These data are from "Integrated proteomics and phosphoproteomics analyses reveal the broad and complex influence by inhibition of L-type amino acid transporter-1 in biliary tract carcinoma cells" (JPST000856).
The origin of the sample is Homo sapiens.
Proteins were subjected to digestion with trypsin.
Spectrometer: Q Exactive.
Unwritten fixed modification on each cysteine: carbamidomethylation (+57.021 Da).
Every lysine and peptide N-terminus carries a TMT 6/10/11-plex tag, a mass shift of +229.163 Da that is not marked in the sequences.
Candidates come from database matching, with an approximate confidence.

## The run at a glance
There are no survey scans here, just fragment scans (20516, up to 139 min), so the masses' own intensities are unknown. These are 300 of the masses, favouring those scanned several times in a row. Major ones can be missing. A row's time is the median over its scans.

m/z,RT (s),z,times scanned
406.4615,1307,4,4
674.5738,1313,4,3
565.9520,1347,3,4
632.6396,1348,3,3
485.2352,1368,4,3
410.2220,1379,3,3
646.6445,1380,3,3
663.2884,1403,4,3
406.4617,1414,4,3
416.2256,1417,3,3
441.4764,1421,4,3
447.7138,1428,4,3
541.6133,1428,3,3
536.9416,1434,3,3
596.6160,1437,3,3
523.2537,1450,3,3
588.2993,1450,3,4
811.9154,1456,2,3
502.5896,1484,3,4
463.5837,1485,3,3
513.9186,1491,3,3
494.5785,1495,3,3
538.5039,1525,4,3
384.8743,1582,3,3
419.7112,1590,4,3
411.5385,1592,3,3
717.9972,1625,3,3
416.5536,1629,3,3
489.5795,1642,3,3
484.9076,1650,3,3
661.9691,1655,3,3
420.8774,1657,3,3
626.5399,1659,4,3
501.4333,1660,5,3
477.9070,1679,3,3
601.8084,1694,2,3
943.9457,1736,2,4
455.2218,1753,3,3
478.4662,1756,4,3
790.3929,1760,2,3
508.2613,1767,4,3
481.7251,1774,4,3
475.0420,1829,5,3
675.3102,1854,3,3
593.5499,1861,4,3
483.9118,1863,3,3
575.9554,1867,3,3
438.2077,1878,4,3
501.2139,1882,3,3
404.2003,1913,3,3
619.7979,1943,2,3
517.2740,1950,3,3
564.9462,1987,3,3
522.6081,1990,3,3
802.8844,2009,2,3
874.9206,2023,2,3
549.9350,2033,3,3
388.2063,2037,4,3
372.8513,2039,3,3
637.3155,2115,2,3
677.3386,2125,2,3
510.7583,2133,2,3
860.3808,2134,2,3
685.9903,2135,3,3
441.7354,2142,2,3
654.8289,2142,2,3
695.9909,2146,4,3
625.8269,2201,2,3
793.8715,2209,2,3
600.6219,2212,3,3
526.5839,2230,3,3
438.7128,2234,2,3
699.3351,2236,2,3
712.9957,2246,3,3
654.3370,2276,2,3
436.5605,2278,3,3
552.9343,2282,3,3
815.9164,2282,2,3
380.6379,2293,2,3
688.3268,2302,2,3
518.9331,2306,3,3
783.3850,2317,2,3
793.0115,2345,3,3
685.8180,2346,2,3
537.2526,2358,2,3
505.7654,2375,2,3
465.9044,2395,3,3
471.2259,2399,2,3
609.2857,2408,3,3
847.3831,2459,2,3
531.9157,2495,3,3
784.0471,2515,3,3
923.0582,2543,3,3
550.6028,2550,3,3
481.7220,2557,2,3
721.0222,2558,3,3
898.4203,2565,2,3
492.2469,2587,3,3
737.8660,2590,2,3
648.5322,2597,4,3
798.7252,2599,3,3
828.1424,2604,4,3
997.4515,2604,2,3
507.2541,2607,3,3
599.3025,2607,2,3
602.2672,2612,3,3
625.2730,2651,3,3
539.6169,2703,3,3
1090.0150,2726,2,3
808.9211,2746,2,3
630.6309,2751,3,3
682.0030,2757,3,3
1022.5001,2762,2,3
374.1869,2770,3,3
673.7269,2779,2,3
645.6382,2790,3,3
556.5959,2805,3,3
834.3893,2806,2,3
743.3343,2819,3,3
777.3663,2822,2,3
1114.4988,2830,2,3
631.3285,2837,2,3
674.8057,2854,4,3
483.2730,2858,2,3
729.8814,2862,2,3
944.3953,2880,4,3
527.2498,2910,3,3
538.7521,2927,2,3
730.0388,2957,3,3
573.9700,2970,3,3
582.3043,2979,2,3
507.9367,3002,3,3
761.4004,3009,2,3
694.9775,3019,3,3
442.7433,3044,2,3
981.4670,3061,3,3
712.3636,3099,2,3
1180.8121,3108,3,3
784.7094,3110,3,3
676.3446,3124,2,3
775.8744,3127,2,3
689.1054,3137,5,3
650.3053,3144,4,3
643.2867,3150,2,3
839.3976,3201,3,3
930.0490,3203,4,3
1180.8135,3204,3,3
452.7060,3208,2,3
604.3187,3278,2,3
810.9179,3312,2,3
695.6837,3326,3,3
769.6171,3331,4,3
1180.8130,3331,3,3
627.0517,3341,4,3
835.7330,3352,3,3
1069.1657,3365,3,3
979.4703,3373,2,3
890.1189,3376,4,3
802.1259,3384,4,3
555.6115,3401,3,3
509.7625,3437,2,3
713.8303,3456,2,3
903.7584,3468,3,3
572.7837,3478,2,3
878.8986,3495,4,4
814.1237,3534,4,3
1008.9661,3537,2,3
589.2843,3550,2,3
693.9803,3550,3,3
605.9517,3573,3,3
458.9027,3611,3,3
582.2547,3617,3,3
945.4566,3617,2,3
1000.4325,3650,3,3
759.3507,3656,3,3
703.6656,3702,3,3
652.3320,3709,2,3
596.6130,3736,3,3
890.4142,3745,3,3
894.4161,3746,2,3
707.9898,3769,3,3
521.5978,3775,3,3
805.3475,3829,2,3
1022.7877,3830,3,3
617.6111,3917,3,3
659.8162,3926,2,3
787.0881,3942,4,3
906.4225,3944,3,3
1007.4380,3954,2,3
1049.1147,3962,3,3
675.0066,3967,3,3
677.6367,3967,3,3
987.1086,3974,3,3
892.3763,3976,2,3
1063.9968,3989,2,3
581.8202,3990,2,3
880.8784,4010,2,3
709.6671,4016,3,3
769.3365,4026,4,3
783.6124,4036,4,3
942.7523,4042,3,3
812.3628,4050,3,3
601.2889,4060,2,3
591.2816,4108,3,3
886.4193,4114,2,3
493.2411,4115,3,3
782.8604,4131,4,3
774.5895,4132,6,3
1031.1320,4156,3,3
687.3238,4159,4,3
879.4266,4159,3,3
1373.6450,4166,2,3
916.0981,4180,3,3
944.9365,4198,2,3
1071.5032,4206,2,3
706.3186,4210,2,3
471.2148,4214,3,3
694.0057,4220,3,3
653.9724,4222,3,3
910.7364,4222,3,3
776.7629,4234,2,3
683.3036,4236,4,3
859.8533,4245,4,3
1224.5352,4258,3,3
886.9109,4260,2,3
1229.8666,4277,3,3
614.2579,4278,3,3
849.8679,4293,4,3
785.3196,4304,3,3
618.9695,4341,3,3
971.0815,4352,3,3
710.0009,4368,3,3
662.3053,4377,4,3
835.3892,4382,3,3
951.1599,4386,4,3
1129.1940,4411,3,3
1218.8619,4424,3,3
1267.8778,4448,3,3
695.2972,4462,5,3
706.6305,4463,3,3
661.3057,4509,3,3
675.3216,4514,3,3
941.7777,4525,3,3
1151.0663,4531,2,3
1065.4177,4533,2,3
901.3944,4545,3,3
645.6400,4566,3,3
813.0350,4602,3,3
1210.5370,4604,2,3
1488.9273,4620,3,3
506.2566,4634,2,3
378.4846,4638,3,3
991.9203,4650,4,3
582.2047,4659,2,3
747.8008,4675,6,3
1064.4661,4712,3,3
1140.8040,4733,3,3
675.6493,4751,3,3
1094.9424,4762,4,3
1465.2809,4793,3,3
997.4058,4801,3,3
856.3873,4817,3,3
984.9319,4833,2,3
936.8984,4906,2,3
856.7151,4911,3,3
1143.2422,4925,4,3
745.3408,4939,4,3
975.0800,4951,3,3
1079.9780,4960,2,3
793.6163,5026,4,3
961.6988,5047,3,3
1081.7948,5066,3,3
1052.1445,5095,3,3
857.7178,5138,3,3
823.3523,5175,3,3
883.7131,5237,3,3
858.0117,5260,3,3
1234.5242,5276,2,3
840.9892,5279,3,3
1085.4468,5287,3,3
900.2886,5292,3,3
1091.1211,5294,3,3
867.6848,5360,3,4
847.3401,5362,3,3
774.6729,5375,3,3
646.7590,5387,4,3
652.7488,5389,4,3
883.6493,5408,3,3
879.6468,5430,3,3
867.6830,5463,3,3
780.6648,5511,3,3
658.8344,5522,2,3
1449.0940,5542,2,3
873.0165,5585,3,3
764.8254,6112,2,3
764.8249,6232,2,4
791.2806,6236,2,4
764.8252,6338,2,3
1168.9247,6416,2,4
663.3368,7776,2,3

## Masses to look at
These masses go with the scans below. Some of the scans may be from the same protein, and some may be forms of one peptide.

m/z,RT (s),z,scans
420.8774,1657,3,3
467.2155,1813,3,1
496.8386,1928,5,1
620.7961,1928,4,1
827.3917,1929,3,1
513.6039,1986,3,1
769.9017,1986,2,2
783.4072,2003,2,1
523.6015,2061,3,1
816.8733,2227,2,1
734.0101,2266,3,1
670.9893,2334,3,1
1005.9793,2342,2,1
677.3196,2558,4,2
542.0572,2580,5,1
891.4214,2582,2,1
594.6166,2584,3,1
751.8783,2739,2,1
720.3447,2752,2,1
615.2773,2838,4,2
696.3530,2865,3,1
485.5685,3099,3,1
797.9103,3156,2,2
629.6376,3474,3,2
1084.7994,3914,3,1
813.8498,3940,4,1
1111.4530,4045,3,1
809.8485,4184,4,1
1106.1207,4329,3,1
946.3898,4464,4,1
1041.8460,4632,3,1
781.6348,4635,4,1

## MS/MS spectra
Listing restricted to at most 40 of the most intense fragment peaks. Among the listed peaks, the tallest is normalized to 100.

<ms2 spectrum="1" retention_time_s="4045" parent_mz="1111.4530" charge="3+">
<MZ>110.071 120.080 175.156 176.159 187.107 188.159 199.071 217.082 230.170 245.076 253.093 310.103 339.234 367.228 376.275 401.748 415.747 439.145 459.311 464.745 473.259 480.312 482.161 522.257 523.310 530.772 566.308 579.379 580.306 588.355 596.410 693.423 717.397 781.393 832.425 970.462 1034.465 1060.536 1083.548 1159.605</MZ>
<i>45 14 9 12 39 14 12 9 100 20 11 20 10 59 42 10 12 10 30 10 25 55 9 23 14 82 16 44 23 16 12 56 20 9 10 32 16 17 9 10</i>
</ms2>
Peak labels:
m/z 376.275: y1
m/z 523.310: y2
m/z 781.393: y4
m/z 367.228: b1
m/z 480.312: b2
m/z 579.379: b3
m/z 693.423: b4
m/z 415.747: b5^2+
m/z 473.259: b6^2+
m/z 1060.536: b7
m/z 530.772: b7^2+
m/z 1159.605: b8
m/z 580.306: b8^2+
m/z 459.311: y2-CH4SO
m/z 588.355: y3-CH4SO
m/z 717.397: y4-CH4SO
m/z 832.425: y5-CH4SO
m/z 464.745: b6-NH3^2+
m/z 522.257: b7-NH3^2+
m/z 339.234: a1
m/z 217.082: internal DE-CO
m/z 245.076: internal DE
m/z 253.093: internal HD
m/z 482.161: internal NHDD
m/z 110.071: imm H
m/z 120.080: imm F
m/z 230.170: intact tag
Putative peptide: HIVNHDDVFEES(+79.97)EELS(+79.97)S(+79.97)DEEM(+15.99)K
Est. probability: 0.85
Source protein: Erbin (ERBIN, Q96RT1)

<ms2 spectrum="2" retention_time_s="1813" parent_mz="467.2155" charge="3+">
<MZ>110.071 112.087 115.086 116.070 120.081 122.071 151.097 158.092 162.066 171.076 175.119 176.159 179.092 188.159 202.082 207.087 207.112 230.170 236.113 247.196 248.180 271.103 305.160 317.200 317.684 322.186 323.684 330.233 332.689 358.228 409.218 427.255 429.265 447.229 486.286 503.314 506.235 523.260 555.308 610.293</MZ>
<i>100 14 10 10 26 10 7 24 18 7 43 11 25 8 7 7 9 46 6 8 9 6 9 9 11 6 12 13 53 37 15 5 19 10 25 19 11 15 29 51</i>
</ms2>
Peak labels:
m/z 175.119: y1
m/z 322.186: y2
m/z 409.218: y3
m/z 523.260: y4
m/z 610.293: y5
m/z 358.228: b1
m/z 429.265: b2
m/z 486.286: b3
m/z 158.092: y1-NH3
m/z 305.160: y2-NH3
m/z 506.235: y4-NH3
m/z 555.308: b4-H3PO4
m/z 330.233: a1
m/z 202.082: internal SN
m/z 110.071: imm H
m/z 112.087: imm R-NH3
m/z 120.081: imm F
m/z 230.170: intact tag
Putative peptide: QAGS(+79.97)HSNSFR
Est. probability: 0.99
Source protein: Receptor-type tyrosine-protein phosphatase alpha (PTPRA, P18433)

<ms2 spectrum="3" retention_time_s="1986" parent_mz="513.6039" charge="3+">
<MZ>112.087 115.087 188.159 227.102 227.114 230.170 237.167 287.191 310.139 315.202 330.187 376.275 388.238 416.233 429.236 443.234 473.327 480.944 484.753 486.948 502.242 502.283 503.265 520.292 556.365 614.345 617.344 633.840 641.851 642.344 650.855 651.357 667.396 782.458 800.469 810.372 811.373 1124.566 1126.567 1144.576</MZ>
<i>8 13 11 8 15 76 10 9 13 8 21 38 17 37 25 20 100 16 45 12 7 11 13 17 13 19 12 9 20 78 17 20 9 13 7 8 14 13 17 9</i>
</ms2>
Peak labels:
m/z 376.275: y1
m/z 473.327: y2
m/z 237.167: y2^2+
m/z 287.191: b1
m/z 416.233: b2
m/z 503.265: b3
m/z 330.187: b4^2+
m/z 443.234: b6^2+
m/z 556.365: y3-H3PO4
m/z 782.458: y5-H3PO4
m/z 642.344: b4-NH3
m/z 484.753: b7-H3PO4^2+
m/z 388.238: a2
m/z 480.944: prec-H3PO4^3+
m/z 227.102: internal PE
m/z 112.087: imm R-NH3
m/z 230.170: intact tag
Putative peptide: GESRPET(+79.97)PK
Est. probability: 0.99
Source protein: Nipped-B-like protein (NIPBL, Q6KC79)

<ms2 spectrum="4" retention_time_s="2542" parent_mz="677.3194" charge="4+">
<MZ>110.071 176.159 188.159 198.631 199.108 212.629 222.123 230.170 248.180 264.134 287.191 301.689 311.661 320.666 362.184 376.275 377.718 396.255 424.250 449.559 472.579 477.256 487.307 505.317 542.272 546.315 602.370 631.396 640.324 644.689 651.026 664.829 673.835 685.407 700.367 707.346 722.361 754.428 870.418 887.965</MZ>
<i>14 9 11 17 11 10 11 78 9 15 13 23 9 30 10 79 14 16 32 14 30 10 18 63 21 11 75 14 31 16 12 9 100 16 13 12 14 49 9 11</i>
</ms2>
Peak labels:
m/z 376.275: y1
m/z 505.317: y2
m/z 602.370: y3
m/z 301.689: y3^2+
m/z 287.191: b1
m/z 424.250: b2
m/z 212.629: b2^2+
m/z 640.324: b4
m/z 320.666: b4^2+
m/z 870.418: b6
m/z 542.272: b8^2+
m/z 487.307: y2-H2O
m/z 685.407: y4-H3PO4
m/z 311.661: b4-H2O^2+
m/z 362.184: b5-H2O^2+
m/z 673.835: b11-H3PO4^2+
m/z 722.361: b12-H3PO4^2+
m/z 396.255: a2
m/z 199.108: internal PT
m/z 110.071: imm H
m/z 230.170: intact tag
Putative peptide: GHTDTEGRPPS(+79.97)PPPTST(+79.97)PEK
Est. probability: 0.80
Competing matches: GHTDTEGRPPS(+79.97)PPPT(+79.97)STPEK (prob. 0.05); GHTDT(+79.97)EGRPPSPPPTST(+79.97)PEK (prob. 0.05)
Source protein: Heat shock factor protein 1 (HSF1, Q00613)

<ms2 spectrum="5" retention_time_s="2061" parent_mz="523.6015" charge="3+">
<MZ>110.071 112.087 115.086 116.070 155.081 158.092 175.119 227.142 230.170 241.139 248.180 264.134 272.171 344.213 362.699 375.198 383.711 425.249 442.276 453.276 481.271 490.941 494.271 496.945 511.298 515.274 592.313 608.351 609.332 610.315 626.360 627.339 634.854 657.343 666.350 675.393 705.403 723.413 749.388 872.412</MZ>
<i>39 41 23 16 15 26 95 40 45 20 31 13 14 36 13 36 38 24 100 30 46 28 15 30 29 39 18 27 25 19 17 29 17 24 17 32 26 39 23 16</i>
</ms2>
Peak labels:
m/z 175.119: y1
m/z 442.276: y4
m/z 344.213: b2
m/z 481.271: b3
m/z 241.139: b3^2+
m/z 610.315: b4
m/z 383.711: b5^2+
m/z 158.092: y1-NH3
m/z 425.249: y4-NH3
m/z 511.298: y5-H3PO4
m/z 608.351: y6-H3PO4
m/z 705.403: y7-H3PO4
m/z 749.388: b5-NH3
m/z 375.198: b5-NH3^2+
m/z 515.274: b8-H3PO4^2+
m/z 453.276: a3
m/z 490.941: prec-H3PO4^3+
m/z 155.081: internal PG
m/z 110.071: imm H
m/z 112.087: imm R-NH3
m/z 230.170: intact tag
Putative peptide: GGHERPPS(+79.97)PGLR
Est. probability: 0.99
Source protein: Pleckstrin homology-like domain family B member 1 (PHLDB1, Q86UU1)

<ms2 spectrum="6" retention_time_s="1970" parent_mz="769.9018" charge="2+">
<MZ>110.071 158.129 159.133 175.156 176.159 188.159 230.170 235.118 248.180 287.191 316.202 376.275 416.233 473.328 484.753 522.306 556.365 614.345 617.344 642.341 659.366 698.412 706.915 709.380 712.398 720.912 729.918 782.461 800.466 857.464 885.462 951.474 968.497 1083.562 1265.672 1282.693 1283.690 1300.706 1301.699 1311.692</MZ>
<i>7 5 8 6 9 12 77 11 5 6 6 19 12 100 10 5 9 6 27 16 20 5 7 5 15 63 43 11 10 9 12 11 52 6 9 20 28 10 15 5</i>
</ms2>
Same neutral mass as scan 3, in a different charge state and at about the same time. The peaks in common include scan 3's b1, b2, y1 and y2.
Peak labels:
m/z 376.275: y1
m/z 473.328: y2
m/z 287.191: b1
m/z 416.233: b2
m/z 659.366: b4
m/z 885.462: b6
m/z 556.365: y3-H3PO4
m/z 782.461: y5-H3PO4
m/z 642.341: b4-NH3
m/z 968.497: b7-H3PO4
m/z 484.753: b7-H3PO4^2+
m/z 857.464: a6
m/z 720.912: prec-H3PO4^2+
m/z 230.170: intact tag
Putative peptide: GESRPET(+79.97)PK
Est. probability: 0.99
Source protein: Nipped-B-like protein (NIPBL, Q6KC79)

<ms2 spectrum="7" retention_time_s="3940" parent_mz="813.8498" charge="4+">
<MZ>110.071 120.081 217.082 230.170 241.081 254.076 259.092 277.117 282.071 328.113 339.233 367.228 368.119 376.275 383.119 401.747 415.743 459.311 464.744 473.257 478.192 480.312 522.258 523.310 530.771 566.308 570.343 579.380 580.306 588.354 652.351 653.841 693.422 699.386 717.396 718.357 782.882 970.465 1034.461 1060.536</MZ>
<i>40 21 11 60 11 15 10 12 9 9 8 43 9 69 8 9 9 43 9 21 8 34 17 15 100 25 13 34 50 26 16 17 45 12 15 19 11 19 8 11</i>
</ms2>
Peak labels:
m/z 376.275: y1
m/z 523.310: y2
m/z 652.351: y3
m/z 367.228: b1
m/z 480.312: b2
m/z 579.380: b3
m/z 693.422: b4
m/z 415.743: b5^2+
m/z 473.257: b6^2+
m/z 1060.536: b7
m/z 530.771: b7^2+
m/z 580.306: b8^2+
m/z 653.841: b9^2+
m/z 718.357: b10^2+
m/z 782.882: b11^2+
m/z 522.258: b11^3+
m/z 459.311: y2-CH4SO
m/z 588.354: y3-CH4SO
m/z 717.396: y4-CH4SO
m/z 464.744: b6-NH3^2+
m/z 339.233: a1
m/z 217.082: internal ES
m/z 241.081: internal EE-H2O
m/z 259.092: internal EE
m/z 277.117: internal FE
m/z 368.119: internal HDD
m/z 110.071: imm H
m/z 120.081: imm F
m/z 230.170: intact tag
Putative peptide: HIVNHDDVFEESEELS(+79.97)S(+79.97)DEEM(+15.99)K
Est. probability: 0.40
Competing matches: HIVNHDDVFEES(+79.97)EELS(+79.97)SDEEM(+15.99)K (prob. 0.35); HIVNHDDVFEES(+79.97)EELSS(+79.97)DEEM(+15.99)K (prob. 0.25)
Source protein: Erbin (ERBIN, Q96RT1)

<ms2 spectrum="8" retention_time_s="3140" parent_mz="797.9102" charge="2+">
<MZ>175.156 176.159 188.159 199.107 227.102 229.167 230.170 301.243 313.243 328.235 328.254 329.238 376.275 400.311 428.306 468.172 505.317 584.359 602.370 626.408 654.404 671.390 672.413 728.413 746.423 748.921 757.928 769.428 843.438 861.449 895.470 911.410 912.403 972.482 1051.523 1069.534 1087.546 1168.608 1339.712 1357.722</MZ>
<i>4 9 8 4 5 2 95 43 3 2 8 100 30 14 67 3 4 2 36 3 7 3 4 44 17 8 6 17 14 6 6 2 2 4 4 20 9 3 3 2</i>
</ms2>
Peak labels:
m/z 376.275: y1
m/z 505.317: y2
m/z 602.370: y3
m/z 329.238: b1
m/z 428.306: b2
m/z 654.404: b4
m/z 769.428: b5
m/z 584.359: y3-H2O
m/z 671.390: y4-H3PO4
m/z 728.413: y5-H3PO4
m/z 843.438: y6-H3PO4
m/z 972.482: y7-H3PO4
m/z 1069.534: y8-H3PO4
m/z 1168.608: y9-H3PO4
m/z 895.470: b7-H3PO4
m/z 301.243: a1
m/z 400.311: a2
m/z 626.408: a4
m/z 748.921: prec-H3PO4^2+
m/z 199.107: internal PE-CO
m/z 227.102: internal PE
m/z 230.170: intact tag
Putative peptide: VVPEDGS(+79.97)PEK
Est. probability: 0.99
Source protein: A-kinase anchor protein 17A (AKAP17A, Q02040)

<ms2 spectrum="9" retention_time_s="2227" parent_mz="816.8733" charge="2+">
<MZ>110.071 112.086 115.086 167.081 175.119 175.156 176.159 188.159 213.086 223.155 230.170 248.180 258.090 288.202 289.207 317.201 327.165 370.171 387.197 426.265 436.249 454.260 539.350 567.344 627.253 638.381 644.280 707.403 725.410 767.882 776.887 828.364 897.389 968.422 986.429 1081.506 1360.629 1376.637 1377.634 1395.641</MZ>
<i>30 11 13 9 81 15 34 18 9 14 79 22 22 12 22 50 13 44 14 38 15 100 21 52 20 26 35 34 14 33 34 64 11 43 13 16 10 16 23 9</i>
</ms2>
Peak labels:
m/z 175.119: y1
m/z 387.197: y3
m/z 644.280: y5
m/z 828.364: y7
m/z 317.201: b1
m/z 454.260: b2
m/z 567.344: b3
m/z 638.381: b4
m/z 370.171: y3-NH3
m/z 627.253: y5-NH3
m/z 897.389: y8-H3PO4
m/z 968.422: y9-H3PO4
m/z 1081.506: y10-H3PO4
m/z 436.249: b2-H2O
m/z 707.403: b5-H3PO4
m/z 289.207: a1
m/z 426.265: a2
m/z 539.350: a3
m/z 767.882: prec-H3PO4^2+
m/z 213.086: internal PD
m/z 258.090: internal PC
m/z 110.071: imm H
m/z 112.086: imm R-NH3
m/z 230.170: intact tag
Putative peptide: SHIAS(+79.97)PSPCPDR
Est. probability: 0.85
Competing matches: SHIASPS(+79.97)PCPDR (prob. 0.15)
Source protein: Centriole and centriolar satellite protein OFD1 (OFD1, O75665)

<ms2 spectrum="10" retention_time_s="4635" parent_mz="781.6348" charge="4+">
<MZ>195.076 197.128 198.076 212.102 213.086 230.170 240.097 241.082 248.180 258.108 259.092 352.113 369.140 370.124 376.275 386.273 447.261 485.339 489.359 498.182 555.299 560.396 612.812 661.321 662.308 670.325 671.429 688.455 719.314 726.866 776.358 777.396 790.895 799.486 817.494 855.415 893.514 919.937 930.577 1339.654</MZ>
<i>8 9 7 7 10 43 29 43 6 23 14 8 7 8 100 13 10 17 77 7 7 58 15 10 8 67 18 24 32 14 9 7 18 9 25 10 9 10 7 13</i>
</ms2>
Peak labels:
m/z 376.275: y1
m/z 489.359: y2
m/z 560.396: y3
m/z 688.455: y4
m/z 817.494: y5
m/z 930.577: y6
m/z 386.273: b1
m/z 485.339: b2
m/z 719.314: b11^2+
m/z 671.429: y4-NH3
m/z 799.486: y5-H2O
m/z 893.514: b7-H3PO4
m/z 447.261: b7-H3PO4^2+
m/z 555.299: b9-H3PO4^2+
m/z 612.812: b10-H3PO4^2+
m/z 1339.654: b11-H3PO4
m/z 670.325: b11-H3PO4^2+
m/z 726.866: b12-H3PO4^2+
m/z 790.895: b13-H3PO4^2+
m/z 855.415: b14-H3PO4^2+
m/z 919.937: b15-H3PO4^2+
m/z 197.128: internal VP
m/z 240.097: internal QE-H2O
m/z 241.082: internal EE-H2O
m/z 258.108: internal QE
m/z 259.092: internal EE
m/z 230.170: intact tag
Putative peptide: RVPGQGS(+79.97)SEDDLQEEEQIEQAIK
Est. probability: 0.95
Competing matches: RVPGQGSS(+79.97)EDDLQEEEQIEQAIK (prob. 0.05)
Source protein: Secretogranin-2 (SCG2, P13521)

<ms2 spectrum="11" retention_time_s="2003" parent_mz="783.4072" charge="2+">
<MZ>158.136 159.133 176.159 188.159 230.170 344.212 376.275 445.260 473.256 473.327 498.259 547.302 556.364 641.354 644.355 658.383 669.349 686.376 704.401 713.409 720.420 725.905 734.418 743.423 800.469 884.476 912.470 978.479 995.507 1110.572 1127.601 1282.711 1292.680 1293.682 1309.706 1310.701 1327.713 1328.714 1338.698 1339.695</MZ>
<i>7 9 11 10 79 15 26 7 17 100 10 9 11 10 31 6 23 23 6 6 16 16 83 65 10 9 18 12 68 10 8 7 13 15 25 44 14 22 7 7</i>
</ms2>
Peak labels:
m/z 376.275: y1
m/z 473.327: y2
m/z 344.212: b1
m/z 473.256: b2
m/z 686.376: b4
m/z 912.470: b6
m/z 556.364: y3-H3PO4
m/z 669.349: b4-NH3
m/z 995.507: b7-H3PO4
m/z 498.259: b7-H3PO4^2+
m/z 445.260: a2
m/z 658.383: a4
m/z 884.476: a6
m/z 734.418: prec-H3PO4^2+
m/z 230.170: intact tag
Putative peptide: NEGRPET(+79.97)PK
Est. probability: 0.99
Source protein: Nipped-B-like protein (NIPBL, Q6KC79)

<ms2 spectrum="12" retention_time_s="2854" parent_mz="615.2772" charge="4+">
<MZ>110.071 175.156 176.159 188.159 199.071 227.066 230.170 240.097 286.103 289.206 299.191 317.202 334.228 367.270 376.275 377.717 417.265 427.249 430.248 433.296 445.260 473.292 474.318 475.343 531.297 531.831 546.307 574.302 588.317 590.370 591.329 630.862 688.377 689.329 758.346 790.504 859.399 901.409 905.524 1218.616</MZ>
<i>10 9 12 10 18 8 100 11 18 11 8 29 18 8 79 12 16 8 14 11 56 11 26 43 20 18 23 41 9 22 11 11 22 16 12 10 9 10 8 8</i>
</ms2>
Peak labels: nothing assigned
Putative peptide: no peptide assigned

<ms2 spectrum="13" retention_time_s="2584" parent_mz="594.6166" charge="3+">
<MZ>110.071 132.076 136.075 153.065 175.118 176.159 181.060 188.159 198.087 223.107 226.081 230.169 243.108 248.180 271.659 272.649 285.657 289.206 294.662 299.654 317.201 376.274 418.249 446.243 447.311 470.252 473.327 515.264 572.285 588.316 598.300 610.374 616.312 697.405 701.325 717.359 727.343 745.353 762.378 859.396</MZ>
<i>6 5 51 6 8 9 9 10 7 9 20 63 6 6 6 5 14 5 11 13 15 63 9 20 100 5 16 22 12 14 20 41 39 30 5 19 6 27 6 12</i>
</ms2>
Peak labels:
m/z 376.274: y1
m/z 447.311: y2
m/z 610.374: y3
m/z 697.405: y4
m/z 470.252: y6^2+
m/z 317.201: b1
m/z 446.243: b2
m/z 515.264: b3-H3PO4
m/z 616.312: b4-H3PO4
m/z 745.353: b5-H3PO4
m/z 859.396: b6-H3PO4
m/z 289.206: a1
m/z 418.249: a2
m/z 243.108: internal NQ
m/z 136.075: imm Y
m/z 230.169: intact tag
Putative peptide: SES(+79.97)TENQSYAK
Est. probability: 0.80
Competing matches: SEST(+79.97)ENQSYAK (prob. 0.15)
Source protein: Erbin (ERBIN, Q96RT1)

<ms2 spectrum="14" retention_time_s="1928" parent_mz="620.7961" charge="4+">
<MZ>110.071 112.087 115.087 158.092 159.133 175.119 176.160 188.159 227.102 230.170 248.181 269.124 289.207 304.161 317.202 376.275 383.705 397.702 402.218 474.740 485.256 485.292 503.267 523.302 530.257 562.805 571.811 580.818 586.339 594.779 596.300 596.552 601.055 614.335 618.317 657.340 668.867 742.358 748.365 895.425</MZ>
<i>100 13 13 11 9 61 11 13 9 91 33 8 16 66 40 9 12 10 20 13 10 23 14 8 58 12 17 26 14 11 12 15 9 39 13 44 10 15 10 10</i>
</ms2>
Peak labels:
m/z 175.119: y1
m/z 304.161: y2
m/z 530.257: y4
m/z 317.202: b1
m/z 485.292: b3
m/z 614.335: b4
m/z 594.779: b8^2+
m/z 158.092: y1-NH3
m/z 289.207: a1
m/z 586.339: a4
m/z 596.300: prec-H3PO4^4+
m/z 227.102: internal PE
m/z 110.071: imm H
m/z 112.087: imm R-NH3
m/z 230.170: intact tag
m/z 596.552: prec-H3PO4^4+ M+1
Putative peptide: SPAECREEHSKT(+79.97)PEER
Est. probability: 0.75
Competing matches: SPAECREEHS(+79.97)KTPEER (prob. 0.15)
Source protein: 182 kDa tankyrase-1-binding protein (TNKS1BP1, Q9C0C2)

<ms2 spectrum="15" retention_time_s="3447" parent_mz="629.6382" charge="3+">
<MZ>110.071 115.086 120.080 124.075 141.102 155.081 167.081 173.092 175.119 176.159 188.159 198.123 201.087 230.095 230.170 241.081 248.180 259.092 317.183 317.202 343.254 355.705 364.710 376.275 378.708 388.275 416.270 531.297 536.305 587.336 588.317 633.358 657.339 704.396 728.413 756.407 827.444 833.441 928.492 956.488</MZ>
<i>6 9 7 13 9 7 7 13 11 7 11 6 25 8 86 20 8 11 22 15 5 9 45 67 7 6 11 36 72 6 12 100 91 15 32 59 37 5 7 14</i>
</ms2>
Peak labels:
m/z 376.275: y1
m/z 536.305: y2
m/z 633.358: y3
m/z 317.183: y3^2+
m/z 704.396: y4
m/z 833.441: y5
m/z 317.202: b1
m/z 416.270: b2
m/z 531.297: b3
m/z 588.317: b4
m/z 657.339: b5-H3PO4
m/z 756.407: b6-H3PO4
m/z 827.444: b7-H3PO4
m/z 956.488: b8-H3PO4
m/z 388.275: a2
m/z 173.092: internal AE-CO
m/z 201.087: internal AE
m/z 241.081: internal EE-H2O
m/z 259.092: internal EE
m/z 230.170: intact tag
Putative peptide: SVN(+0.98)GS(+79.97)VAEEAPCK
Est. probability: 0.90
Source protein: A-kinase anchor protein 17A (AKAP17A, Q02040)

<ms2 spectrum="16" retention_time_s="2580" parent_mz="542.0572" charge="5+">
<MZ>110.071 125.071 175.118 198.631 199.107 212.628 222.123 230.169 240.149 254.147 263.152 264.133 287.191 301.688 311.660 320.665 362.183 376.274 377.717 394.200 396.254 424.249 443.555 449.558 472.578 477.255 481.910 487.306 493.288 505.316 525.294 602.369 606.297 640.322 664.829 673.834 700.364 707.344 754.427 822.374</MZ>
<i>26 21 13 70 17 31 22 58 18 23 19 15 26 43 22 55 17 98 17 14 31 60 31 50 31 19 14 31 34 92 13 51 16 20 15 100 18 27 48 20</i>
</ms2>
Peak labels:
m/z 376.274: y1
m/z 505.316: y2
m/z 602.369: y3
m/z 301.688: y3^2+
m/z 287.191: b1
m/z 424.249: b2
m/z 212.628: b2^2+
m/z 525.294: b3
m/z 263.152: b3^2+
m/z 640.322: b4
m/z 320.665: b4^2+
m/z 487.306: y2-H2O
m/z 254.147: b3-H2O^2+
m/z 311.660: b4-H2O^2+
m/z 362.183: b5-H3PO4^2+
m/z 673.834: b11-H3PO4^2+
m/z 396.254: a2
m/z 199.107: internal PT
m/z 110.071: imm H
m/z 230.169: intact tag
Putative peptide: GHTDT(+79.97)EGRPPSPPPTST(+79.97)PEK
Est. probability: 0.25
Competing matches: GHTDTEGRPPS(+79.97)PPPTST(+79.97)PEK (prob. 0.25); GHTDT(+79.97)EGRPPSPPPTS(+79.97)TPEK (prob. 0.10); GHTDTEGRPPS(+79.97)PPPTS(+79.97)TPEK (prob. 0.10)
Source protein: Heat shock factor protein 1 (HSF1, Q00613), if the peptide is right

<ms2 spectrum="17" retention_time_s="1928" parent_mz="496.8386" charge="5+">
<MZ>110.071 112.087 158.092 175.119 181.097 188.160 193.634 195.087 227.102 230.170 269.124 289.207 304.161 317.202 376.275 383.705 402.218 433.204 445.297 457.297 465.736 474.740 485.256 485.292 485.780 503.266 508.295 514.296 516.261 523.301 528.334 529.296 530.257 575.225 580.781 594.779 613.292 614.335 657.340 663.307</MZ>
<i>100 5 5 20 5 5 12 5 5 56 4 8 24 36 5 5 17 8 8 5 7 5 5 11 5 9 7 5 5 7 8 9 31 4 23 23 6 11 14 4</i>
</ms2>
Peak labels:
m/z 175.119: y1
m/z 304.161: y2
m/z 433.204: y3
m/z 530.257: y4
m/z 317.202: b1
m/z 485.292: b3
m/z 614.335: b4
m/z 465.736: b6^2+
m/z 594.779: b8^2+
m/z 663.307: b9^2+
m/z 158.092: y1-NH3
m/z 613.292: y5-H3PO4
m/z 485.780: y6-H3PO4^2+
m/z 529.296: y7-H3PO4^2+
m/z 289.207: a1
m/z 457.297: a3
m/z 227.102: internal PE
m/z 445.297: internal SK
m/z 575.225: internal ECRE
m/z 110.071: imm H
m/z 112.087: imm R-NH3
m/z 230.170: intact tag
Putative peptide: SPAECREEHSKT(+79.97)PEER
Est. probability: 0.98
Source protein: 182 kDa tankyrase-1-binding protein (TNKS1BP1, Q9C0C2)

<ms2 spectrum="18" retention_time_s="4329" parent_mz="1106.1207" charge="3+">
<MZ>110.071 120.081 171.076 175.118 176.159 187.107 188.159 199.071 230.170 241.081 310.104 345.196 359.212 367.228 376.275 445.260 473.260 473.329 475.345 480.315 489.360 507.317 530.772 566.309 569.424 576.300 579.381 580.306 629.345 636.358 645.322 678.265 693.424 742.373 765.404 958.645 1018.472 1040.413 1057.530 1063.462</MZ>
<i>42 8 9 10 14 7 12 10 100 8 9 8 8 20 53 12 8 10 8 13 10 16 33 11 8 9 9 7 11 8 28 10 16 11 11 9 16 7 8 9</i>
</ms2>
Against scan 1, the neutral mass is about 16.00 Da lighter. The peaks in common include that scan's b1, b2, b3, b4, b6^2+, b7^2+, b8^2+ and y1. Shifted by that mass: that scan's y2 to 507.317, y4 to 765.404.
Peak labels:
m/z 376.275: y1
m/z 507.317: y2
m/z 636.358: y3
m/z 765.404: y4
m/z 367.228: b1
m/z 480.315: b2
m/z 579.381: b3
m/z 693.424: b4
m/z 473.260: b6^2+
m/z 530.772: b7^2+
m/z 580.306: b8^2+
m/z 645.322: b9-NH3^2+
m/z 110.071: imm H
m/z 120.081: imm F
m/z 230.170: intact tag
Putative peptide: HIVNHDDVFEES(+79.97)EELS(+79.97)S(+79.97)DEEMK
Est. probability: 0.85
Source protein: Erbin (ERBIN, Q96RT1)

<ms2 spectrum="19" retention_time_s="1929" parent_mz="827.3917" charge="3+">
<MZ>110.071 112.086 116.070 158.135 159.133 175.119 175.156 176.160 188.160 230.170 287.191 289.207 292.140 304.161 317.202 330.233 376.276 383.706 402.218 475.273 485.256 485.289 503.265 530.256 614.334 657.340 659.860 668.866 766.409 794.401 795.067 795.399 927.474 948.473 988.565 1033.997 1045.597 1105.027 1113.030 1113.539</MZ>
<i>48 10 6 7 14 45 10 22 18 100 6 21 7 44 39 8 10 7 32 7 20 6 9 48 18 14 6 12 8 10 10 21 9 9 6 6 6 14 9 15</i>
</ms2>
Peak labels:
m/z 175.119: y1
m/z 304.161: y2
m/z 530.256: y4
m/z 988.565: y6
m/z 317.202: b1
m/z 485.289: b3
m/z 614.334: b4
m/z 289.207: a1
m/z 110.071: imm H
m/z 112.086: imm R-NH3
m/z 230.170: intact tag
Putative peptide: SPAECREEHS(+79.97)KTPEER
Est. probability: 0.50
Competing matches: SPAECREEHSKT(+79.97)PEER (prob. 0.40)
Source protein: 182 kDa tankyrase-1-binding protein (TNKS1BP1, Q9C0C2)

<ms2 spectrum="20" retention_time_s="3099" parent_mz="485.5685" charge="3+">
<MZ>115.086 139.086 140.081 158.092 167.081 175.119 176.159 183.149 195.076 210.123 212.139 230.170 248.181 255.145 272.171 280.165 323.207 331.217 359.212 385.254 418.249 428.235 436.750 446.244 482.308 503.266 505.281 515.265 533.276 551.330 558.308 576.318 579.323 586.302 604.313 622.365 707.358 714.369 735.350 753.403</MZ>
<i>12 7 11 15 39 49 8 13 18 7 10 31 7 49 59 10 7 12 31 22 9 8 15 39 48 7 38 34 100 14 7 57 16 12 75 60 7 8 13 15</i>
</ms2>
Peak labels:
m/z 175.119: y1
m/z 272.171: y2
m/z 385.254: y3
m/z 482.308: y4
m/z 359.212: b1
m/z 446.244: b2
m/z 533.276: b3
m/z 604.313: b4
m/z 735.350: b5
m/z 158.092: y1-NH3
m/z 255.145: y2-NH3
m/z 551.330: y5-H3PO4
m/z 622.365: y6-H3PO4
m/z 753.403: y7-H3PO4
m/z 428.235: b2-H2O
m/z 515.265: b3-H2O
m/z 586.302: b4-H2O
m/z 331.217: a1
m/z 418.249: a2
m/z 505.281: a3
m/z 576.318: a4
m/z 707.358: a5
m/z 230.170: intact tag
Putative peptide: ESSAMAS(+79.97)PLPR
Est. probability: 0.99
Source protein: 182 kDa tankyrase-1-binding protein (TNKS1BP1, Q9C0C2)

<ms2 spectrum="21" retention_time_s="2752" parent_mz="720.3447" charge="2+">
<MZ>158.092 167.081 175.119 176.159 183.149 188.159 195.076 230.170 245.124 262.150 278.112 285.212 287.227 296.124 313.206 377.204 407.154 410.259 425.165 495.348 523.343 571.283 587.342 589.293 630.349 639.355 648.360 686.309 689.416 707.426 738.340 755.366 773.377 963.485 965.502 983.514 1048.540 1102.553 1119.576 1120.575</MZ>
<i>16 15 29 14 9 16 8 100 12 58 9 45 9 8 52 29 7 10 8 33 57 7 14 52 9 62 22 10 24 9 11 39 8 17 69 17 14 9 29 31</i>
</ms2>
Peak labels:
m/z 175.119: y1
m/z 262.150: y2
m/z 589.293: y5
m/z 377.204: b1
m/z 587.342: b3
m/z 158.092: y1-NH3
m/z 245.124: y2-NH3
m/z 571.283: y5-H2O
m/z 755.366: y7-H3PO4
m/z 965.502: y9-H3PO4
m/z 410.259: b2-CH4SO
m/z 523.343: b3-CH4SO
m/z 230.170: intact tag
Putative peptide: M(+15.99)PLPS(+79.97)PTESR
Est. probability: 0.99
Source protein: Centriole and centriolar satellite protein OFD1 (OFD1, O75665)

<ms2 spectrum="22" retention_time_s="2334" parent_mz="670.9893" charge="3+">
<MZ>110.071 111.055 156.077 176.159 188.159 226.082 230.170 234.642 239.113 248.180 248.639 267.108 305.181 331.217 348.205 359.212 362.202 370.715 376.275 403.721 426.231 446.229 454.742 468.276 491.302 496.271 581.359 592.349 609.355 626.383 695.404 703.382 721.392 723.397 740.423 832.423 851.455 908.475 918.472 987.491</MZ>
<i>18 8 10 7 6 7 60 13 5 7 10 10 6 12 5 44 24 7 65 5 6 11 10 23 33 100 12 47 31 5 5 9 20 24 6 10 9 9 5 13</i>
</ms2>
Peak labels:
m/z 376.275: y1
m/z 491.302: y2
m/z 592.349: y3
m/z 721.392: y4
m/z 359.212: b1
m/z 496.271: b2
m/z 248.639: b2^2+
m/z 609.355: b3
m/z 305.181: b3^2+
m/z 723.397: b4
m/z 362.202: b4^2+
m/z 851.455: b5
m/z 426.231: b5^2+
m/z 908.475: b6
m/z 454.742: b6^2+
m/z 703.382: y4-H2O
m/z 832.423: y5-NH3
m/z 918.472: y6-H3PO4
m/z 446.229: b6-NH3^2+
m/z 331.217: a1
m/z 468.276: a2
m/z 581.359: a3
m/z 695.404: a4
m/z 110.071: imm H
m/z 230.170: intact tag
Putative peptide: EHLNQGSS(+79.97)QETDK
Est. probability: 0.70
Competing matches: EHLNQGS(+79.97)SQETDK (prob. 0.30)
Source protein: Secretogranin-2 (SCG2, P13521)

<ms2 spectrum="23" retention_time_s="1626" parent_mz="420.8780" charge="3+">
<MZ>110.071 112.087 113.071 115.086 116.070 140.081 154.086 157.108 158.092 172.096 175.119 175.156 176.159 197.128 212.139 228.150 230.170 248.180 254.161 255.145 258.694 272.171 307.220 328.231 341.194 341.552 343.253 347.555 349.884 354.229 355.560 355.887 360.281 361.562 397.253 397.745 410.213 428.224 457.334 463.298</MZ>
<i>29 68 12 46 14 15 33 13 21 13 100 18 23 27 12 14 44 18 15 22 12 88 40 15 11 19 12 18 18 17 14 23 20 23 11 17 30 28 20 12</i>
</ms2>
Peak labels:
m/z 175.119: y1
m/z 272.171: y2
m/z 343.253: b1
m/z 328.231: b3^2+
m/z 157.108: y1-H2O
m/z 158.092: y1-NH3
m/z 254.161: y2-H2O
m/z 255.145: y2-NH3
m/z 341.194: y3-H3PO4
m/z 112.087: imm R-NH3
m/z 230.170: intact tag
Putative peptide: LRRS(+79.97)S(+79.97)PR
Est. probability: 0.99
Source protein: Centromere protein V (CENPV, Q7Z7K6)

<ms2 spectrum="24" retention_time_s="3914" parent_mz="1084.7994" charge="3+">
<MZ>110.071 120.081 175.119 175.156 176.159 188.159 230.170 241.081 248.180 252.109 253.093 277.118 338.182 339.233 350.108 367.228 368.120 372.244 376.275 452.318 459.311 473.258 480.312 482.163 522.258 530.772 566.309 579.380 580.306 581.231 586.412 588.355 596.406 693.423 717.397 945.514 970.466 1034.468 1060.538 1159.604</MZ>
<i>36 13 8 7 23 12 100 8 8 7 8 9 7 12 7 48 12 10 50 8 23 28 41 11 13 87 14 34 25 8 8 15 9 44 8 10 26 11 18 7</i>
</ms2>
Peak labels:
m/z 376.275: y1
m/z 367.228: b1
m/z 480.312: b2
m/z 579.380: b3
m/z 693.423: b4
m/z 945.514: b6
m/z 473.258: b6^2+
m/z 1060.538: b7
m/z 530.772: b7^2+
m/z 1159.604: b8
m/z 580.306: b8^2+
m/z 459.311: y2-CH4SO
m/z 588.355: y3-CH4SO
m/z 717.397: y4-CH4SO
m/z 522.258: b7-NH3^2+
m/z 339.233: a1
m/z 452.318: a2
m/z 252.109: internal NH
m/z 253.093: internal HD
m/z 277.118: internal FE
m/z 368.120: internal HDD
m/z 482.163: internal NHDD
m/z 110.071: imm H
m/z 120.081: imm F
m/z 230.170: intact tag
Putative peptide: HIVNHDDVFEESEELS(+79.97)S(+79.97)DEEM(+15.99)K
Est. probability: 0.35
Competing matches: HIVNHDDVFEES(+79.97)EELS(+79.97)SDEEM(+15.99)K (prob. 0.25); HIVNHDDVFEES(+79.97)EELSS(+79.97)DEEM(+15.99)K (prob. 0.25)
Source protein: Erbin (ERBIN, Q96RT1)

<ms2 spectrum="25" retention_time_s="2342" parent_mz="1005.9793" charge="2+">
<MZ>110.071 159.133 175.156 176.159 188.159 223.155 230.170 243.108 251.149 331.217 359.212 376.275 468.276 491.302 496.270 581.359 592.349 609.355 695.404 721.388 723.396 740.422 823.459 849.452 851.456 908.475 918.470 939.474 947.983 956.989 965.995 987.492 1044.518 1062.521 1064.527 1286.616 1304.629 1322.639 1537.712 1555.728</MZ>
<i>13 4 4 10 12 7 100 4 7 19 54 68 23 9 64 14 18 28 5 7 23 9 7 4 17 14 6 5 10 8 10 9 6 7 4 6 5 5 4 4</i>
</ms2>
Peak labels:
m/z 376.275: y1
m/z 491.302: y2
m/z 592.349: y3
m/z 721.388: y4
m/z 849.452: y5
m/z 359.212: b1
m/z 496.270: b2
m/z 609.355: b3
m/z 723.396: b4
m/z 851.456: b5
m/z 908.475: b6
m/z 918.470: y6-H3PO4
m/z 1062.521: y8-H3PO4
m/z 1304.629: y10-H3PO4
m/z 1064.527: b8-H3PO4
m/z 1537.712: b12-H3PO4
m/z 331.217: a1
m/z 468.276: a2
m/z 581.359: a3
m/z 695.404: a4
m/z 823.459: a5
m/z 956.989: prec-H3PO4^2+
m/z 223.155: internal HL-CO
m/z 243.108: internal NQ
m/z 251.149: internal HL
m/z 110.071: imm H
m/z 230.170: intact tag
Putative peptide: EHLNQGSS(+79.97)QETDK
Est. probability: 0.90
Competing matches: EHLNQGS(+79.97)SQETDK (prob. 0.05)
Source protein: Secretogranin-2 (SCG2, P13521)

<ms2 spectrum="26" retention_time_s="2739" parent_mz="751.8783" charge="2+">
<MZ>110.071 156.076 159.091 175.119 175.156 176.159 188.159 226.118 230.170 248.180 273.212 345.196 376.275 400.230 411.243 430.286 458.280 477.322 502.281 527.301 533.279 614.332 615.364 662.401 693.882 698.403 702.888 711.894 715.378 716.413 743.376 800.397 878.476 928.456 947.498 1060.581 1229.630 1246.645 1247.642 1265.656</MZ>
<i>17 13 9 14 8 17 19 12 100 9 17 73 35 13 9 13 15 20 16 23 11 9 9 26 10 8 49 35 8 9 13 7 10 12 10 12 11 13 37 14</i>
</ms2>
Peak labels:
m/z 376.275: y1
m/z 477.322: y2
m/z 662.401: y4
m/z 878.476: y6
m/z 345.196: b1
m/z 458.280: b2
m/z 947.498: y7-H3PO4
m/z 1060.581: y8-H3PO4
m/z 527.301: b3-H3PO4
m/z 614.332: b4-H3PO4
m/z 800.397: b6-H3PO4
m/z 928.456: b7-H3PO4
m/z 430.286: a2
m/z 702.888: prec-H3PO4^2+
m/z 230.170: intact tag
Putative peptide: DLS(+79.97)SEGQTK
Est. probability: 0.98
Source protein: Centromere protein Q (CENPQ, Q7L2Z9)

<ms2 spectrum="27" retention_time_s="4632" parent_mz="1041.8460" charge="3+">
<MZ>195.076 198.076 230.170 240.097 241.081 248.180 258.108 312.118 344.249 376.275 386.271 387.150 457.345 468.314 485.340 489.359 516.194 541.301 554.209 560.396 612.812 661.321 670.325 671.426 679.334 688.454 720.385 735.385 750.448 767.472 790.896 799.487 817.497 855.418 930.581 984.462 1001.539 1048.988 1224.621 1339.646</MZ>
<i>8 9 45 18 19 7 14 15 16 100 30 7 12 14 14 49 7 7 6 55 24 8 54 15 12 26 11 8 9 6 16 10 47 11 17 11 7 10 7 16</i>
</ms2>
The same neutral mass as scan 10, in a different charge state and at about the same time. A modification may sit on another residue here, which would move the fragments between the two sites. Recurring here: scan 10's b1, b2, y1, y2, y3, y4, y5 and y6.
Peak labels:
m/z 376.275: y1
m/z 489.359: y2
m/z 560.396: y3
m/z 688.454: y4
m/z 817.497: y5
m/z 930.581: y6
m/z 386.271: b1
m/z 485.340: b2
m/z 767.472: b5
m/z 671.426: y4-NH3
m/z 799.487: y5-H2O
m/z 468.314: b2-NH3
m/z 750.448: b5-NH3
m/z 1224.621: b10-H3PO4
m/z 612.812: b10-H3PO4^2+
m/z 1339.646: b11-H3PO4
m/z 670.325: b11-H3PO4^2+
m/z 790.896: b13-H3PO4^2+
m/z 855.418: b14-H3PO4^2+
m/z 984.462: b16-H3PO4^2+
m/z 457.345: a2
m/z 240.097: internal QE-H2O
m/z 258.108: internal QE
m/z 387.150: internal QEE
m/z 516.194: internal QEEE
m/z 230.170: intact tag
Putative peptide: RVPGQGSS(+79.97)EDDLQEEEQIEQAIK
Est. probability: 0.50
Competing matches: RVPGQGS(+79.97)SEDDLQEEEQIEQAIK (prob. 0.45)
Source protein: Secretogranin-2 (SCG2, P13521)

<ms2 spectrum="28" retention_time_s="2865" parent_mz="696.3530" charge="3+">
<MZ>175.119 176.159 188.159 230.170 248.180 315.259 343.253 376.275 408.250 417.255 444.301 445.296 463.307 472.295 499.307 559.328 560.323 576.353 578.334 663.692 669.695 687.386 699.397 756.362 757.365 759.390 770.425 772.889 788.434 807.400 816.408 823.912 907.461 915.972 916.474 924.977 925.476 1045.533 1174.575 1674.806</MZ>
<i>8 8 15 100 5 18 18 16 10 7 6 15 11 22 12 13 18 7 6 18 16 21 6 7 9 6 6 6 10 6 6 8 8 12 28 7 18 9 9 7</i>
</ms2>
Peak labels:
m/z 376.275: y1
m/z 343.253: b1
m/z 472.295: b2
m/z 559.328: b3
m/z 687.386: b4
m/z 788.434: b5
m/z 1045.533: b7
m/z 1174.575: b8
m/z 772.889: b11^2+
m/z 445.296: y2-H3PO4
m/z 560.323: y3-H3PO4
m/z 408.250: y5-H3PO4^2+
m/z 759.390: y11-H3PO4^2+
m/z 823.912: y12-H3PO4^2+
m/z 770.425: b5-H2O
m/z 807.400: b12-H3PO4^2+
m/z 315.259: a1
m/z 444.301: a2
m/z 663.692: prec-H3PO4^3+
m/z 230.170: intact tag
Putative peptide: IESQTQEEVRDS(+79.97)K
Est. probability: 0.99
Source protein: Secretogranin-2 (SCG2, P13521)

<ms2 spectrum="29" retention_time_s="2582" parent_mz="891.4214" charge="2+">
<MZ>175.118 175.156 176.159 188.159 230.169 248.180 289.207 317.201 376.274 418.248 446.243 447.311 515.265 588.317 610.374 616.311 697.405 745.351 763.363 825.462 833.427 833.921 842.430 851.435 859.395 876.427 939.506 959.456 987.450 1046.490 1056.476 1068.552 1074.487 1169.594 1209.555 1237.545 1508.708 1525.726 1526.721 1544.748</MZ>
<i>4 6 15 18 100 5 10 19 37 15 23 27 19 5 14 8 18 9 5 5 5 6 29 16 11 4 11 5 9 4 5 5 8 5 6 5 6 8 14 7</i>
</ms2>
Peak labels:
m/z 376.274: y1
m/z 447.311: y2
m/z 610.374: y3
m/z 697.405: y4
m/z 825.462: y5
m/z 939.506: y6
m/z 1068.552: y7
m/z 1169.594: y8
m/z 317.201: b1
m/z 446.243: b2
m/z 515.265: b3-H3PO4
m/z 616.311: b4-H3PO4
m/z 745.351: b5-H3PO4
m/z 859.395: b6-H3PO4
m/z 987.450: b7-H3PO4
m/z 1074.487: b8-H3PO4
m/z 1237.545: b9-H3PO4
m/z 289.207: a1
m/z 418.248: a2
m/z 842.430: prec-H3PO4^2+
m/z 230.169: intact tag
Putative peptide: SES(+79.97)TENQSYAK
Est. probability: 0.98
Source protein: Erbin (ERBIN, Q96RT1)

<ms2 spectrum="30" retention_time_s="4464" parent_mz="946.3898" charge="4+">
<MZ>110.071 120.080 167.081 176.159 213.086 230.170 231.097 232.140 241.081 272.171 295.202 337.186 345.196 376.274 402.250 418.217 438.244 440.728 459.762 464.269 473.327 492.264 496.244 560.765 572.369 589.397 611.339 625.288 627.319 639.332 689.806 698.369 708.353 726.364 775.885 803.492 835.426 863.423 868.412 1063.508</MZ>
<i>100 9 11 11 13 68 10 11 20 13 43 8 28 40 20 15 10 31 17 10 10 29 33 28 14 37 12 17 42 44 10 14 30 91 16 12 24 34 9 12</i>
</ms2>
Peak labels:
m/z 376.274: y1
m/z 589.397: y3
m/z 295.202: y3^2+
m/z 803.492: y5
m/z 402.250: y5^2+
m/z 459.762: y6^2+
m/z 627.319: y9^2+
m/z 345.196: b1
m/z 492.264: b2
m/z 639.332: b3
m/z 726.364: b4
m/z 863.423: b5
m/z 496.244: b6^2+
m/z 560.765: b7^2+
m/z 625.288: b8^2+
m/z 689.806: b9^2+
m/z 572.369: y3-NH3
m/z 775.885: y12-H3PO4^2+
m/z 708.353: b4-H2O
m/z 464.269: a2
m/z 611.339: a3
m/z 698.369: a4
m/z 835.426: a5
m/z 213.086: internal ET-H2O
m/z 231.097: internal ET
m/z 110.071: imm H
m/z 120.080: imm F
m/z 230.170: intact tag
Putative peptide: DFFSHQEEETEEDS(+79.97)DLS(+79.97)DYGDDVDGRK
Est. probability: 0.50
Competing matches: DFFSHQEEET(+79.97)EEDSDLS(+79.97)DYGDDVDGRK (prob. 0.40); DFFSHQEEET(+79.97)EEDS(+79.97)DLSDYGDDVDGRK (prob. 0.05)
Source protein: Sorting nexin-25 (SNX25, Q9H3E2)

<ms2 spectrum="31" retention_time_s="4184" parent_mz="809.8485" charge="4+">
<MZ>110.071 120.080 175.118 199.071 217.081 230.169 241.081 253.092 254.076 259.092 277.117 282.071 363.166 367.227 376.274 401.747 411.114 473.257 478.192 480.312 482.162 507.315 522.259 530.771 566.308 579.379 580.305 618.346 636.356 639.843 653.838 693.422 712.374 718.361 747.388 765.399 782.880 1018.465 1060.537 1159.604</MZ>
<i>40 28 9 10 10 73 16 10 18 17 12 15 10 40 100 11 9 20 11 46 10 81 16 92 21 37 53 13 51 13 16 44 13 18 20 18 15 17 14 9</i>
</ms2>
Peak labels:
m/z 376.274: y1
m/z 507.315: y2
m/z 636.356: y3
m/z 765.399: y4
m/z 367.227: b1
m/z 480.312: b2
m/z 579.379: b3
m/z 693.422: b4
m/z 473.257: b6^2+
m/z 1060.537: b7
m/z 530.771: b7^2+
m/z 1159.604: b8
m/z 580.305: b8^2+
m/z 653.838: b9^2+
m/z 718.361: b10^2+
m/z 782.880: b11^2+
m/z 522.259: b11^3+
m/z 618.346: y3-H2O
m/z 747.388: y4-H2O
m/z 199.071: internal ES-H2O
m/z 217.081: internal ES
m/z 241.081: internal EE-H2O
m/z 253.092: internal HD
m/z 259.092: internal EE
m/z 277.117: internal FE
m/z 482.162: internal NHDD
m/z 110.071: imm H
m/z 120.080: imm F
m/z 230.169: intact tag
Putative peptide: HIVNHDDVFEESEELS(+79.97)S(+79.97)DEEMK
Est. probability: 0.45
Competing matches: HIVNHDDVFEES(+79.97)EELS(+79.97)SDEEMK (prob. 0.30); HIVNHDDVFEES(+79.97)EELSS(+79.97)DEEMK (prob. 0.25)
Source protein: Erbin (ERBIN, Q96RT1)

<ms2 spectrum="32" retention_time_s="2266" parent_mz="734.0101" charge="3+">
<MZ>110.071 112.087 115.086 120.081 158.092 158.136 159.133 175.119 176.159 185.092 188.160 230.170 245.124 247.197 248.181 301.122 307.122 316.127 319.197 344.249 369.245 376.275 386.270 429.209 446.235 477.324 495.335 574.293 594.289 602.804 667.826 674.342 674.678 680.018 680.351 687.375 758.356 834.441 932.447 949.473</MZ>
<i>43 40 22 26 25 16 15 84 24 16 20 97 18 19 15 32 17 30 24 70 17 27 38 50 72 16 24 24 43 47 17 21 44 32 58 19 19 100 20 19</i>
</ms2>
Peak labels:
m/z 175.119: y1
m/z 446.235: y4
m/z 574.293: y5
m/z 687.375: y6
m/z 834.441: y7
m/z 949.473: y8
m/z 386.270: b1
m/z 158.092: y1-NH3
m/z 245.124: y2-NH3
m/z 429.209: y4-NH3
m/z 932.447: y8-NH3
m/z 495.335: a2
m/z 185.092: internal PS
m/z 110.071: imm H
m/z 112.087: imm R-NH3
m/z 120.081: imm F
m/z 230.170: intact tag
Putative peptide: RHS(+79.97)M(+15.99)REEDFIQPSSR
Est. probability: 0.99
Source protein: Protein-tyrosine kinase 2-beta (PTK2B, Q14289)

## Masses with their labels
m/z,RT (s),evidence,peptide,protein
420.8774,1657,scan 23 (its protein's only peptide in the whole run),LRRS(+79.97)S(+79.97)PR,CENPV (rests on one peptide)
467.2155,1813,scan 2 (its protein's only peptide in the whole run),QAGS(+79.97)HSNSFR,PTPRA (rests on one peptide)
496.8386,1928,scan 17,SPAECREEHSKT(+79.97)PEER,TNKS1BP1
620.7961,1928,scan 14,SPAECREEHSKT(+79.97)PEER (site uncertain),TNKS1BP1
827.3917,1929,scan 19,SPAECREEHS(+79.97)KTPEER (site uncertain),TNKS1BP1
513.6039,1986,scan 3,GESRPET(+79.97)PK,NIPBL
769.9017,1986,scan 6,GESRPET(+79.97)PK,NIPBL
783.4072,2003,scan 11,NEGRPET(+79.97)PK,NIPBL
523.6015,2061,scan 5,GGHERPPS(+79.97)PGLR,PHLDB1
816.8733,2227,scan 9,SHIAS(+79.97)PSPCPDR (site uncertain),OFD1
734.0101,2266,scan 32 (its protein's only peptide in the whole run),RHS(+79.97)M(+15.99)REEDFIQPSSR,PTK2B (rests on one peptide)
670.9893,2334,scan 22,EHLNQGSS(+79.97)QETDK (site uncertain),SCG2
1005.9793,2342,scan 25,EHLNQGSS(+79.97)QETDK (site uncertain),SCG2
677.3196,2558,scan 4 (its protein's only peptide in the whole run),GHTDTEGRPPS(+79.97)PPPTST(+79.97)PEK (site uncertain),HSF1 (rests on one peptide)
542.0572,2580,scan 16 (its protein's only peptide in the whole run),GHTDT(+79.97)EGRPPSPPPTST(+79.97)PEK (only a guess),"HSF1, if the peptide is right (rests on one peptide)"
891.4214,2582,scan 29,SES(+79.97)TENQSYAK,ERBIN
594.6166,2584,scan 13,SES(+79.97)TENQSYAK (site uncertain),ERBIN
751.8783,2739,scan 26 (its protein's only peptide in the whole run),DLS(+79.97)SEGQTK,CENPQ (rests on one peptide)
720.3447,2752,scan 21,M(+15.99)PLPS(+79.97)PTESR,OFD1
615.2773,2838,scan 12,no label,-
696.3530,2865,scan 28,IESQTQEEVRDS(+79.97)K,SCG2
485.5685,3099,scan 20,ESSAMAS(+79.97)PLPR,TNKS1BP1
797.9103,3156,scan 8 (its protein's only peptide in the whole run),VVPEDGS(+79.97)PEK,AKAP17A (rests on one peptide)
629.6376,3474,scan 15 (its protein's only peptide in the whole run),SVN(+0.98)GS(+79.97)VAEEAPCK,AKAP17A (rests on one peptide)
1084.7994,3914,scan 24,HIVNHDDVFEESEELS(+79.97)S(+79.97)DEEM(+15.99)K (site uncertain),ERBIN
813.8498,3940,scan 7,HIVNHDDVFEESEELS(+79.97)S(+79.97)DEEM(+15.99)K (site uncertain),ERBIN
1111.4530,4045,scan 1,HIVNHDDVFEES(+79.97)EELS(+79.97)S(+79.97)DEEM(+15.99)K,ERBIN
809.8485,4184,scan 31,HIVNHDDVFEESEELS(+79.97)S(+79.97)DEEMK (site uncertain),ERBIN
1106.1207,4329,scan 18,HIVNHDDVFEES(+79.97)EELS(+79.97)S(+79.97)DEEMK,ERBIN
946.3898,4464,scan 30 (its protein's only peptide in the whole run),DFFSHQEEETEEDS(+79.97)DLS(+79.97)DYGDDVDGRK (site uncertain),SNX25 (rests on one peptide)
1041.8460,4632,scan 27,RVPGQGSS(+79.97)EDDLQEEEQIEQAIK (site uncertain),SCG2
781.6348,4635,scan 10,RVPGQGS(+79.97)SEDDLQEEEQIEQAIK (site uncertain),SCG2

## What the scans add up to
- Scans 1, 7, 13, 18, 24, 29 and 31: 2 peptides of Erbin (ERBIN, Q96RT1). These scans cover residues 587-608 and 1013-1023 of its 1412 residues.
- Scans 3, 6 and 11: 2 peptides of Nipped-B-like protein (NIPBL, Q6KC79). These scans cover residues 707-715 and 751-759 of its 2804 residues.
- Scans 8 and 15: 2 peptides of A-kinase anchor protein 17A (AKAP17A, Q02040). These scans cover residues 511-523 and 531-540 of its 695 residues.
- Scans 9 and 21: 2 peptides of Centriole and centriolar satellite protein OFD1 (OFD1, O75665). These scans cover residues 758-779 of its 1012 residues.
- Scans 10, 22, 25, 27 and 28: 3 peptides of Secretogranin-2 (SCG2, P13521). These scans cover residues 257-269 and 526-561 of its 617 residues.
- Scans 14, 17, 19 and 20: 2 peptides of 182 kDa tankyrase-1-binding protein (TNKS1BP1, Q9C0C2). These scans cover residues 8-18 and 228-243 of its 1729 residues.